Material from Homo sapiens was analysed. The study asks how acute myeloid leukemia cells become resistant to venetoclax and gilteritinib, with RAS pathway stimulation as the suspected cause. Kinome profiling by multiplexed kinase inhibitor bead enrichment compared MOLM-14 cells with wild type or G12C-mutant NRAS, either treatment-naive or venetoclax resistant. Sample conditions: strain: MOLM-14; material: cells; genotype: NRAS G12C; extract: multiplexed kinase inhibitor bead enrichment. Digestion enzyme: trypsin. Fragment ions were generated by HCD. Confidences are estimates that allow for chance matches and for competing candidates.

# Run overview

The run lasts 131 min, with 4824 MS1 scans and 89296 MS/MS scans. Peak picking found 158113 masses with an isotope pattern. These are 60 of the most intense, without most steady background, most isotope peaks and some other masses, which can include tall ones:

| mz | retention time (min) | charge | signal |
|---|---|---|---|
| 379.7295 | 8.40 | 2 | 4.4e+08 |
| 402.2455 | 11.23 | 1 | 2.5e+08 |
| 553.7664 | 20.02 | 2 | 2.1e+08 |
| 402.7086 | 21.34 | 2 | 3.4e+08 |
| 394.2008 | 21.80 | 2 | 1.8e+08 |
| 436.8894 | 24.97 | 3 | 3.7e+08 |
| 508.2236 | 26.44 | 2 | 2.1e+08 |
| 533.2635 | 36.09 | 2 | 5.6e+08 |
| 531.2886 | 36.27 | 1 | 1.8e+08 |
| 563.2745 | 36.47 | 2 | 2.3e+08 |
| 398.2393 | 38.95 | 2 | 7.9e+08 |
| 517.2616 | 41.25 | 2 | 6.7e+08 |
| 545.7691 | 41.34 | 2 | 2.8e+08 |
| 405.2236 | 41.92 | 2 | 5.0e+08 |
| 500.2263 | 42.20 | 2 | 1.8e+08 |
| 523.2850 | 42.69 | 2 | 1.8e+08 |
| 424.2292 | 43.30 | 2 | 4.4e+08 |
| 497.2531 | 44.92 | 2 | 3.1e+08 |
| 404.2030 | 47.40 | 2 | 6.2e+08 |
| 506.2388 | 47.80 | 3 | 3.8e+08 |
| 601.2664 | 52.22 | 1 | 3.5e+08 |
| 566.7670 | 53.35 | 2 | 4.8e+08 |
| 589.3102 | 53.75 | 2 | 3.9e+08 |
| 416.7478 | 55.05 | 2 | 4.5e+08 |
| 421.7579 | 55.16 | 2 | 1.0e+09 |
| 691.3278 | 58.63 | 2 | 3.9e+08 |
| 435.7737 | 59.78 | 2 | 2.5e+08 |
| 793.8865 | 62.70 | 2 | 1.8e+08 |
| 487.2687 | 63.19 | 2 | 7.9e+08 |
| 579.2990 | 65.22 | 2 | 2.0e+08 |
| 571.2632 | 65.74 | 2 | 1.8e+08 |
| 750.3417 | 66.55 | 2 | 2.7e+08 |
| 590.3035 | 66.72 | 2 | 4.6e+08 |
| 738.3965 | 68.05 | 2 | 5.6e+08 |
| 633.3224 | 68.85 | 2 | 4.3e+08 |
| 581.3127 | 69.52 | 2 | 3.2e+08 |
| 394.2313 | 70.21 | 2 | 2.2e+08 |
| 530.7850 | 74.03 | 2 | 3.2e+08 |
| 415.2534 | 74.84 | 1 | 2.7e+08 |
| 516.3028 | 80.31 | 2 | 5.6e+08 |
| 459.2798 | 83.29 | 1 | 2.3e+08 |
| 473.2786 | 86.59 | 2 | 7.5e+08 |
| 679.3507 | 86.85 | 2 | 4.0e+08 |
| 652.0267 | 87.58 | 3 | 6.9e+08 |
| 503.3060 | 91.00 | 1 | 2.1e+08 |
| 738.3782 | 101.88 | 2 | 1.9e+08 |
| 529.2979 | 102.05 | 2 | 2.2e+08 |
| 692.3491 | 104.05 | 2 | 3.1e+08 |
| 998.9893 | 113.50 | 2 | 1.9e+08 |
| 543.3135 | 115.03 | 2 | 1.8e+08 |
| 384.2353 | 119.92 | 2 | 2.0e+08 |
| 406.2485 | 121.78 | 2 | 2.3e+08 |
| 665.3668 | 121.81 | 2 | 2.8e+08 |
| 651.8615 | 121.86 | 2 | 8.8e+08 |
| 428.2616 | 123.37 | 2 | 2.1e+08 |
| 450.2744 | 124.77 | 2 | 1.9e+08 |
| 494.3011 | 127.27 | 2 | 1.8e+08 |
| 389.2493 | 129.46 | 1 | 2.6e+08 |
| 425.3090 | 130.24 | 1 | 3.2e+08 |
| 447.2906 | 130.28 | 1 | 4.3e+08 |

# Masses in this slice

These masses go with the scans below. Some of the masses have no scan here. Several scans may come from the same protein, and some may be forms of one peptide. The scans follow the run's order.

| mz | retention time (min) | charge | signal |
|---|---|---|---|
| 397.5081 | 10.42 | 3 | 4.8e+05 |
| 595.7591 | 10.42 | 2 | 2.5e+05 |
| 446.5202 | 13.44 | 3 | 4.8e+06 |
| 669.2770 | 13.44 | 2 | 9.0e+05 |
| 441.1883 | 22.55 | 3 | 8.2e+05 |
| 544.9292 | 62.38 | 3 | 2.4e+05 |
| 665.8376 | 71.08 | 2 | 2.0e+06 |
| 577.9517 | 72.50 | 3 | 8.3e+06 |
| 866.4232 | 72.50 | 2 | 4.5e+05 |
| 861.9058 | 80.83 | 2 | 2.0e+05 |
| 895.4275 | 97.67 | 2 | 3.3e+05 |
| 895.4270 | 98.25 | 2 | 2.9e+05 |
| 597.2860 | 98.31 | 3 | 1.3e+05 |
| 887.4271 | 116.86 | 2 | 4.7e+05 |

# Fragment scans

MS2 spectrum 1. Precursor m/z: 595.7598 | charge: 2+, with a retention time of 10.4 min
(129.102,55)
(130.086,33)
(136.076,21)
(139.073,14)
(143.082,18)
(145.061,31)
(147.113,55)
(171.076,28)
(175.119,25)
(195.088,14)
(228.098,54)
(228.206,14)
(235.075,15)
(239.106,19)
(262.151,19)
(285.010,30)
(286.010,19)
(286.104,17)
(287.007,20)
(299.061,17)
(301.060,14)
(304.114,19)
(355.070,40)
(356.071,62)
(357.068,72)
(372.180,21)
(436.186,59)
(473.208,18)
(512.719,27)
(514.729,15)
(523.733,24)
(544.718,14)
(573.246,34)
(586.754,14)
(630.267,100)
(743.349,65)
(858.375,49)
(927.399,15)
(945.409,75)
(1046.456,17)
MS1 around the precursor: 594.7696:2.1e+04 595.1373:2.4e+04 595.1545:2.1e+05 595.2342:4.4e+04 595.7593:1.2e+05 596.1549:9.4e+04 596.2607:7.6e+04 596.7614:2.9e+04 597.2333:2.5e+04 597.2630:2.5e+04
Candidate: GSTSDLGHC(+57.02)EK
Confidence in the match: 99%
Source protein: Bifunctional phosphoribosylaminoimidazole carboxylase/phosphoribosylaminoimidazole succinocarboxamide synthetase (PAICS, P22234)
Fragment annotation: y1-H2O (129.102); y1-NH3 (130.086); b2 (145.061); y1 (147.113); int. GH (195.088); b3-H2O (228.098); int. TSD-H2O (286.104); int. TSD (304.114); y6^2 (372.180); y3 (436.186); y8^2 (473.208); y9-H2O^2 (514.729); y9^2 (523.733); y4 (573.246); prec-H2O^2 (586.754); y5 (630.267); y6 (743.349); y7 (858.375); y8-H2O (927.399); y8 (945.409); y9 (1046.456)

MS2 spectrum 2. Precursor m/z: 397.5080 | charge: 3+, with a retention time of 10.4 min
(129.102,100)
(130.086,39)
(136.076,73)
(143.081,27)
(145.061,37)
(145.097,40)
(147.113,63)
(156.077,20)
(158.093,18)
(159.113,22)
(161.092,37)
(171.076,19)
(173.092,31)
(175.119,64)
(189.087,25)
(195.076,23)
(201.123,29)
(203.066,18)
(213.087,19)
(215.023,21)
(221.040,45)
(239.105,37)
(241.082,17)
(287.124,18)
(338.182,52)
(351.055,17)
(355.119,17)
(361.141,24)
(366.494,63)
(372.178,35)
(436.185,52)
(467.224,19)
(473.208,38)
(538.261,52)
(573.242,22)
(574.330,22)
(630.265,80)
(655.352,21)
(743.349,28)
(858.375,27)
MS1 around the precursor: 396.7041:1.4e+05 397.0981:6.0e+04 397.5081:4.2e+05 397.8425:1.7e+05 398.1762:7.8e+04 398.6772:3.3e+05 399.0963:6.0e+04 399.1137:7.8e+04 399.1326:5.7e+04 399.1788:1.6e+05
The same neutral mass as scan 1, at another charge and at about the same time. Shared peaks include scan 1's y1, y3, y4, y5, y6, y6^2, y7 and y8^2.
Candidate: GSTSDLGHC(+57.02)EK
Confidence in the match: 99%
Source protein: Bifunctional phosphoribosylaminoimidazole carboxylase/phosphoribosylaminoimidazole succinocarboxamide synthetase (PAICS, P22234)
Fragment annotation: y1-H2O (129.102); y1-NH3 (130.086); b2 (145.061); y1 (147.113); y4^2 (287.124); int. GHC(+57.02) (355.119); y6^2 (372.178); y3 (436.185); y8^2 (473.208); y4 (573.242); y5 (630.265); y6 (743.349); y7 (858.375)

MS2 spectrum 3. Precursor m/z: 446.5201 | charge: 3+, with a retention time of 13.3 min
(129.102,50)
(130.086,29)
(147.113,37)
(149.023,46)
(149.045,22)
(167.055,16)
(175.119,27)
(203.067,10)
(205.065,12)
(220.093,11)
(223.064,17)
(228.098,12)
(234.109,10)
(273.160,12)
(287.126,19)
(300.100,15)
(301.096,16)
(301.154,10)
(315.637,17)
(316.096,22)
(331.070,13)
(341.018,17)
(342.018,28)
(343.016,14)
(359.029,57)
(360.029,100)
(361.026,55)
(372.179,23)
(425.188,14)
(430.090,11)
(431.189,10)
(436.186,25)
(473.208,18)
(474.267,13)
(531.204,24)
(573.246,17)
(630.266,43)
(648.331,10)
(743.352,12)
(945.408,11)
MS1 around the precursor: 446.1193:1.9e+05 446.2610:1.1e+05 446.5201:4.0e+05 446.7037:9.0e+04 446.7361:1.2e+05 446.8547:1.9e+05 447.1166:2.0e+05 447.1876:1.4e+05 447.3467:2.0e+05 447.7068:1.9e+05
Relative to scan 1, the neutral mass is about 147.03 Da heavier. The peaks in common include that scan's y1, y3, y4, y5, y6, y6^2, y8 and y8^2.
Candidate: M(+15.99)GSTSDLGHC(+57.02)EK
Confidence in the match: 99%
Source protein: Bifunctional phosphoribosylaminoimidazole carboxylase/phosphoribosylaminoimidazole succinocarboxamide synthetase (PAICS, P22234)
Fragment annotation: y1-H2O (129.102); y1-NH3 (130.086); y1 (147.113); b2 (205.065); b3-CH4SO (228.098); y4^2 (287.126); y5^2 (315.637); y6^2 (372.179); prec-CH4SO^3 (425.188); y3 (436.186); y8^2 (473.208); b6-CH4SO (531.204); y4 (573.246); y5 (630.266); y6 (743.352); y8 (945.408)

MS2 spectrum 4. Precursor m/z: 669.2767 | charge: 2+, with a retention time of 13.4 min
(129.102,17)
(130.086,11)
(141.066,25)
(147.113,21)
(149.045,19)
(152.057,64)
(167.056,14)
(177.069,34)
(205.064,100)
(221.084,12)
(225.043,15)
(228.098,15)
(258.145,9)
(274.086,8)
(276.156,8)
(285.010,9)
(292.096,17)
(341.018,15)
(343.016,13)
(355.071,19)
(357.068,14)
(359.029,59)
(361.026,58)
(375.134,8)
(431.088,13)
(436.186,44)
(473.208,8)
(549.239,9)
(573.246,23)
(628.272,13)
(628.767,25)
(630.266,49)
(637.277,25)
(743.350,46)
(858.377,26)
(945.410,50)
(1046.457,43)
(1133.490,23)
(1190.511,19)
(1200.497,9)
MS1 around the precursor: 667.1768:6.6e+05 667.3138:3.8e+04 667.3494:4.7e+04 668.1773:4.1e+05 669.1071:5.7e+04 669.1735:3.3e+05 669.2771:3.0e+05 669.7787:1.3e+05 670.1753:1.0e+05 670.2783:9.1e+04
The same neutral mass as scan 3, at another charge and at about the same time. Recurring here: that scan's b2, y1, y3, y4, y5, y6, y8 and y8^2.
Candidate: M(+15.99)GSTSDLGHC(+57.02)EK
Confidence in the match: 99%
Source protein: Bifunctional phosphoribosylaminoimidazole carboxylase/phosphoribosylaminoimidazole succinocarboxamide synthetase (PAICS, P22234)
Fragment annotation: y1-H2O (129.102); y1-NH3 (130.086); b2-CH4SO (141.066); y1 (147.113); a2 (177.069); b2 (205.064); b3-CH4SO (228.098); y2-H2O (258.145); b3-H2O (274.086); y2 (276.156); b3 (292.096); b4-H2O (375.134); y3 (436.186); y8^2 (473.208); y4 (573.246); y5 (630.266); prec-CH4SO^2 (637.277); y6 (743.350); y7 (858.377); y8 (945.410); y9 (1046.457); y10 (1133.490); y11 (1190.511)

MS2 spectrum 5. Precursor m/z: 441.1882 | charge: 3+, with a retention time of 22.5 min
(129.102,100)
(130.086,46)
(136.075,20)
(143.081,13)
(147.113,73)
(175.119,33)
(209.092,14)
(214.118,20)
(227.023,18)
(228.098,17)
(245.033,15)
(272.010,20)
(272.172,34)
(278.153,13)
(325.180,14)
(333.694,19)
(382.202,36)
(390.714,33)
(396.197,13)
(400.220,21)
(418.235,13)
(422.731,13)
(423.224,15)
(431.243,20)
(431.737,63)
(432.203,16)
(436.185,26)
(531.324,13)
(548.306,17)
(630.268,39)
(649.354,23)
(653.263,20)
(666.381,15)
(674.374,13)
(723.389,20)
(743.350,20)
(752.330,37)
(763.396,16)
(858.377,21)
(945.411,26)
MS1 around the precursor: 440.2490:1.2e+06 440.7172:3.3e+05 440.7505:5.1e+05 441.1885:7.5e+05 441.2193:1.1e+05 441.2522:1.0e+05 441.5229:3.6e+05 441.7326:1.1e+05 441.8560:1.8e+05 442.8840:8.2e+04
Against scan 3, this peptide measures about 16.00 Da lighter. Recurring here: scan 3's y1, y3, y5, y6 and y8.
Candidate: MGSTSDLGHC(+57.02)EK
Confidence in the match: 99%
Source protein: Bifunctional phosphoribosylaminoimidazole carboxylase/phosphoribosylaminoimidazole succinocarboxamide synthetase (PAICS, P22234)
Fragment annotation: y1-H2O (129.102); y1-NH3 (130.086); y1 (147.113); y3 (436.185); y5 (630.268); y6 (743.350); y7 (858.377); y8 (945.411)

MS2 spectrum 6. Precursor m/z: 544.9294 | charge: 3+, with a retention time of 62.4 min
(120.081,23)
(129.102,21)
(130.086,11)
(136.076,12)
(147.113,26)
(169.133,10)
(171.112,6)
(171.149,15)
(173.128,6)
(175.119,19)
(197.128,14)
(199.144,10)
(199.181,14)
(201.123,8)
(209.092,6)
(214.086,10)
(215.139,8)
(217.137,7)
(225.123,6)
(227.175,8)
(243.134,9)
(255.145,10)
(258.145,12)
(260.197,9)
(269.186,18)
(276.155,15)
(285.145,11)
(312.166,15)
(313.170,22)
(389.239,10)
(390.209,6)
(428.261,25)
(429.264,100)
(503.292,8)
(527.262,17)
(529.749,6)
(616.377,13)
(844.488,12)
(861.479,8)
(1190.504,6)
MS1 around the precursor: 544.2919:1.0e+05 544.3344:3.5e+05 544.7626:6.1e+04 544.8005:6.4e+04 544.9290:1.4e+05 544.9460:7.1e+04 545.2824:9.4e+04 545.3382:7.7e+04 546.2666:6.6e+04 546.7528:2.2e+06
Relative to scan 4, this peptide measures about 295.23 Da heavier. The peaks in common include that scan's y1, y2 and y11.
Candidate: VVLMGSTSDLGHC(+57.02)EK
Confidence in the match: 85%
Source protein: Bifunctional phosphoribosylaminoimidazole carboxylase/phosphoribosylaminoimidazole succinocarboxamide synthetase (PAICS, P22234)
Fragment annotation: y1-H2O (129.102); y1-NH3 (130.086); y1 (147.113); a2 (171.149); b2 (199.144); y2-H2O (258.145); y2 (276.155); y11 (1190.504)

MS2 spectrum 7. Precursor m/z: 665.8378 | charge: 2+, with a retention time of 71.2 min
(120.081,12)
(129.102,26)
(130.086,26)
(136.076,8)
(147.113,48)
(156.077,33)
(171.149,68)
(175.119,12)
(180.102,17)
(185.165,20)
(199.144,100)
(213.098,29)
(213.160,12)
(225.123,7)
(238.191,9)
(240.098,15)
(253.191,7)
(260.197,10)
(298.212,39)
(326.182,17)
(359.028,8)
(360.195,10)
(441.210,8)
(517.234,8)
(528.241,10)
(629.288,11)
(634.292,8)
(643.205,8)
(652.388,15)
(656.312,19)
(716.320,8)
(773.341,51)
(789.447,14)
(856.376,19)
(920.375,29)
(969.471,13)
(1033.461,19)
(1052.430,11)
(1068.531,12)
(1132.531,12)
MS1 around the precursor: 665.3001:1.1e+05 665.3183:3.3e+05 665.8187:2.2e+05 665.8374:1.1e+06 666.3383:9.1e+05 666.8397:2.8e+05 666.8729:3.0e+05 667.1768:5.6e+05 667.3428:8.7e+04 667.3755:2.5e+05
Candidate: VVVLM(+15.99)GSTSDLGH
Confidence in the match: 99%
Source protein: Bifunctional phosphoribosylaminoimidazole carboxylase/phosphoribosylaminoimidazole succinocarboxamide synthetase (PAICS, P22234)
Fragment annotation: y1 (156.077); a2 (171.149); int. VL-CO (185.165); b2 (199.144); y2 (213.098); int. VL (213.160); b3 (298.212); y3 (326.182); int. VLM(+15.99) (360.195); y4 (441.210); y10^2 (517.234); y5 (528.241); y6 (629.288); y7 (716.320); y8 (773.341); y9-CH4SO (856.376); y9 (920.375); y10 (1033.461); y11-CH4SO (1068.531); y11 (1132.531)

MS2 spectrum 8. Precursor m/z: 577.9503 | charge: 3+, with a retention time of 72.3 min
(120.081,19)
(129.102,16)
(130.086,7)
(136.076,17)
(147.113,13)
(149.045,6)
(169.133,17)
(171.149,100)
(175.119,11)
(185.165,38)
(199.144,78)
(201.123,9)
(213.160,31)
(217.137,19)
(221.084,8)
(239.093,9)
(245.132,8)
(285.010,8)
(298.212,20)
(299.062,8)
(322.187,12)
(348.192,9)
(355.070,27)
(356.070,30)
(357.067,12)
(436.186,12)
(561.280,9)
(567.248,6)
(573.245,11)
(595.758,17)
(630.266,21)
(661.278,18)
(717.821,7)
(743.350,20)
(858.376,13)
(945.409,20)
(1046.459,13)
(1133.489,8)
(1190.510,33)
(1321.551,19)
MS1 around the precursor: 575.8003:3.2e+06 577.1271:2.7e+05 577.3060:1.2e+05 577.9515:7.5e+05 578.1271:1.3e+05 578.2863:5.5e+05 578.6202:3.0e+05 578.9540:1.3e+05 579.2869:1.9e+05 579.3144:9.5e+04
Compared with scan 6, this peptide measures about 99.06 Da heavier. The peaks in common include scan 6's b2, y1 and y11.
Candidate: VVVLMGSTSDLGHC(+57.02)EK
Confidence in the match: 99%
Source protein: Bifunctional phosphoribosylaminoimidazole carboxylase/phosphoribosylaminoimidazole succinocarboxamide synthetase (PAICS, P22234)
Fragment annotation: y1-H2O (129.102); y1-NH3 (130.086); y1 (147.113); a2 (171.149); int. VL-CO (185.165); b2 (199.144); int. VL (213.160); int. LM-CO (217.137); int. LM (245.132); b3 (298.212); y3 (436.186); y10^2 (567.248); y4 (573.245); y11^2 (595.758); y5 (630.266); y12^2 (661.278); y13^2 (717.821); y6 (743.350); y7 (858.376); y8 (945.409); y9 (1046.459); y10 (1133.489); y11 (1190.510); y12 (1321.551)

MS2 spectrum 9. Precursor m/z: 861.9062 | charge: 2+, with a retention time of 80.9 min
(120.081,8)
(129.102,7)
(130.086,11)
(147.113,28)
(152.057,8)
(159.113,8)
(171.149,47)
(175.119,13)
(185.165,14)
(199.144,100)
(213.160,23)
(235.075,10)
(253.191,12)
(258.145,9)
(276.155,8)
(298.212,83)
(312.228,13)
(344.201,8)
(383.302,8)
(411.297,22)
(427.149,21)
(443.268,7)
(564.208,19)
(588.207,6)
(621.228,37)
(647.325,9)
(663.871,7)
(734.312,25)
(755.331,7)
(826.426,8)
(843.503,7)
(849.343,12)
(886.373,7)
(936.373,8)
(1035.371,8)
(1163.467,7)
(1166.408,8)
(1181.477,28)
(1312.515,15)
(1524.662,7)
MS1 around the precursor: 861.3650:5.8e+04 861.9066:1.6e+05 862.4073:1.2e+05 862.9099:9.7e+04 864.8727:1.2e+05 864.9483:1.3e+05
Relative to scan 8, this peptide measures about 9.03 Da lighter. Recurring here: that scan's b2, b3 and y1. Moved by the same mass: scan 8's y3 to 427.149, y4 to 564.208, y5 to 621.228, y6 to 734.312, y7 to 849.343.
Candidate: VVVLMGSTSDLGHC(+47.98)EK
Confidence in the match: 90%
Source protein: Bifunctional phosphoribosylaminoimidazole carboxylase/phosphoribosylaminoimidazole succinocarboxamide synthetase (PAICS, P22234)
Fragment annotation: y1-H2O (129.102); y1-NH3 (130.086); y1 (147.113); a2 (171.149); int. VL-CO (185.165); b2 (199.144); int. VL (213.160); y2-H2O (258.145); y2 (276.155); b3 (298.212); int. VVL (312.228); int. VLM (344.201); a4 (383.302); b4 (411.297); y3 (427.149); int. VVLM (443.268); y4 (564.208); y5 (621.228); y6 (734.312); y7 (849.343); y8 (936.373); y11-H2O (1163.467); y11 (1181.477); y12 (1312.515); y14 (1524.662)

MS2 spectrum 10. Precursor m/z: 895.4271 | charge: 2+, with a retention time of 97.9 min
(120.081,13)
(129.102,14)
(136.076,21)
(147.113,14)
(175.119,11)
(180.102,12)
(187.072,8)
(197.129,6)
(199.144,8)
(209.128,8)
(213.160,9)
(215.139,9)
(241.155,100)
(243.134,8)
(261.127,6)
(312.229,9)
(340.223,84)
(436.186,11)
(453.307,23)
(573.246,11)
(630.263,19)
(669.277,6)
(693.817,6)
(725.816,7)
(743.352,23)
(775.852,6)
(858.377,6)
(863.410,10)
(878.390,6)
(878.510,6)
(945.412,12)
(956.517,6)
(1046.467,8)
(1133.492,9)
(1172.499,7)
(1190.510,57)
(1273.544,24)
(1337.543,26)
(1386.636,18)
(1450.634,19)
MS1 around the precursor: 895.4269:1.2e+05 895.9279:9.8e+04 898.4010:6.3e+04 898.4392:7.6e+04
Against scan 8, the neutral mass is about 58.01 Da heavier. The peaks in common include scan 8's y4, y5, y6, y7, y8, y9, y10 and y11.
Candidate: (+42.01)-VVVLM(+15.99)GSTSDLGHC(+57.02)EK
Confidence in the match: 90%
Source protein: Bifunctional phosphoribosylaminoimidazole carboxylase/phosphoribosylaminoimidazole succinocarboxamide synthetase (PAICS, P22234)
Fragment annotation: y1-H2O (129.102); y1 (147.113); int. VV (199.144); a2 (213.160); b2 (241.155); int. LM(+15.99) (261.127); a3 (312.229); b3 (340.223); y3 (436.186); b4 (453.307); y4 (573.246); y5 (630.263); y12^2 (669.277); y13-CH4SO^2 (693.817); y13^2 (725.816); y6 (743.352); y7 (858.377); y8 (945.412); y9 (1046.467); y10 (1133.492); y11-H2O (1172.499); y11 (1190.510); y12-CH4SO (1273.544); y12 (1337.543); y13-CH4SO (1386.636); y13 (1450.634)

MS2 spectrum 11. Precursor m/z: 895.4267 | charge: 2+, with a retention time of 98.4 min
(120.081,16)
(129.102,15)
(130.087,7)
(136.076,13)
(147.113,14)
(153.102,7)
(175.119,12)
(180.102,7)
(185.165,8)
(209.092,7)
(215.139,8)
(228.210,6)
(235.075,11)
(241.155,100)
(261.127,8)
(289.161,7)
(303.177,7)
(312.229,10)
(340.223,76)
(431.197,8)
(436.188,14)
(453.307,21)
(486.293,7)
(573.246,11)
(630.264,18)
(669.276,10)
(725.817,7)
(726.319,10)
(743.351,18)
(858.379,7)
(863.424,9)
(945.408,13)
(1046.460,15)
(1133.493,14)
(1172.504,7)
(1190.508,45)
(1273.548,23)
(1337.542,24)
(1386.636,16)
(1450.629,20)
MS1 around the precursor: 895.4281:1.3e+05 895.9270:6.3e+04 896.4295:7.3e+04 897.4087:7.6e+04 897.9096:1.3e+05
The same precursor as scan 10. Recurring here: that scan's y8, y9, y10, y11, y12, y12^2, y13 and y13^2.
Candidate: (+42.01)-VVVLM(+15.99)GSTSDLGHC(+57.02)EK
Confidence in the match: 90%
Source protein: Bifunctional phosphoribosylaminoimidazole carboxylase/phosphoribosylaminoimidazole succinocarboxamide synthetase (PAICS, P22234)
Fragment annotation: y1-H2O (129.102); y1-NH3 (130.087); y1 (147.113); b2 (241.155); int. LM(+15.99) (261.127); a3 (312.229); b3 (340.223); y3 (436.188); b4 (453.307); y4 (573.246); y5 (630.264); y12^2 (669.276); y13^2 (725.817); y6-NH3 (726.319); y6 (743.351); y7 (858.379); prec-CH4SO^2 (863.424); y8 (945.408); y9 (1046.460); y10 (1133.493); y11-H2O (1172.504); y11 (1190.508); y12-CH4SO (1273.548); y12 (1337.542); y13-CH4SO (1386.636); y13 (1450.629)

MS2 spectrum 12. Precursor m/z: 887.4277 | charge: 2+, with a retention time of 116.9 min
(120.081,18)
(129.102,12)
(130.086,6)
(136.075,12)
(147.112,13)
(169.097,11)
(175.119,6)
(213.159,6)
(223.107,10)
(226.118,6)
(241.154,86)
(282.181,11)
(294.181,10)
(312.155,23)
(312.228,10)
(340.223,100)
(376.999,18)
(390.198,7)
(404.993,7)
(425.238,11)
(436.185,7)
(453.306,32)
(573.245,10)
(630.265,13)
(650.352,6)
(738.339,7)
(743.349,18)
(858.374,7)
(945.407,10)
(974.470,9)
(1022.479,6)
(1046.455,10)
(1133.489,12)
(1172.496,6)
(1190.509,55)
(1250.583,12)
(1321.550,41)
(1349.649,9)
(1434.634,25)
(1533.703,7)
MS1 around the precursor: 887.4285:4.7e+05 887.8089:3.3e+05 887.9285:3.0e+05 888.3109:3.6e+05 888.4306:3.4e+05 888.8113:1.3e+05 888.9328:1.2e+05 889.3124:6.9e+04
Relative to scan 11, this peptide measures about 16.00 Da lighter. Recurring here: that scan's y4, y5, y6, y7, y8, y9, y10 and y11. Shifted by that mass: that scan's y12 to 1321.550, y13 to 1434.634.
Candidate: (+42.01)-VVVLMGSTSDLGHC(+57.02)EK
Confidence in the match: 90%
Source protein: Bifunctional phosphoribosylaminoimidazole carboxylase/phosphoribosylaminoimidazole succinocarboxamide synthetase (PAICS, P22234)
Fragment annotation: y1-H2O (129.102); y1-NH3 (130.086); y1 (147.112); a2 (213.159); b2 (241.154); a3 (312.228); b3 (340.223); y3 (436.185); b4 (453.306); y4 (573.245); y5 (630.265); y6 (743.349); y7 (858.374); y8 (945.407); y9 (1046.455); y10 (1133.489); y11-H2O (1172.496); y11 (1190.509); y12 (1321.550); y13 (1434.634); y14 (1533.703)

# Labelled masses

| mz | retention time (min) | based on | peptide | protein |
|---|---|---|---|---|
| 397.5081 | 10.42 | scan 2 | GSTSDLGHC(+57.02)EK | PAICS |
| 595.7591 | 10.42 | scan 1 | GSTSDLGHC(+57.02)EK | PAICS |
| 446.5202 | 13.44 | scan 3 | M(+15.99)GSTSDLGHC(+57.02)EK | PAICS |
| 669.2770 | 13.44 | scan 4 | M(+15.99)GSTSDLGHC(+57.02)EK | PAICS |
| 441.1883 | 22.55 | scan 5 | MGSTSDLGHC(+57.02)EK | PAICS |
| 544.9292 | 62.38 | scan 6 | VVLMGSTSDLGHC(+57.02)EK | PAICS |
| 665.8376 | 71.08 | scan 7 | VVVLM(+15.99)GSTSDLGH | PAICS |
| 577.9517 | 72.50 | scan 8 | VVVLMGSTSDLGHC(+57.02)EK | PAICS |
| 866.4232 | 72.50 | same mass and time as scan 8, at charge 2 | VVVLMGSTSDLGHC(+57.02)EK | PAICS |
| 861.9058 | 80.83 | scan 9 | VVVLMGSTSDLGHC(+47.98)EK | PAICS |
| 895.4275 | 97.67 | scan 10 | (+42.01)-VVVLM(+15.99)GSTSDLGHC(+57.02)EK | PAICS |
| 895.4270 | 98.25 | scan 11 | (+42.01)-VVVLM(+15.99)GSTSDLGHC(+57.02)EK | PAICS |
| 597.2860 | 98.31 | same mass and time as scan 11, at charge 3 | (+42.01)-VVVLM(+15.99)GSTSDLGHC(+57.02)EK | PAICS |
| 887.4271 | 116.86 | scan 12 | (+42.01)-VVVLMGSTSDLGHC(+57.02)EK | PAICS |

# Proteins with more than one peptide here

- Scans 1, 2, 3, 4, 5, 6, 7, 8, 9, 10, 11 and 12: 5 peptides of Bifunctional phosphoribosylaminoimidazole carboxylase/phosphoribosylaminoimidazole succinocarboxamide synthetase (PAICS, P22234). These scans cover residues 268-283 of its 425 residues.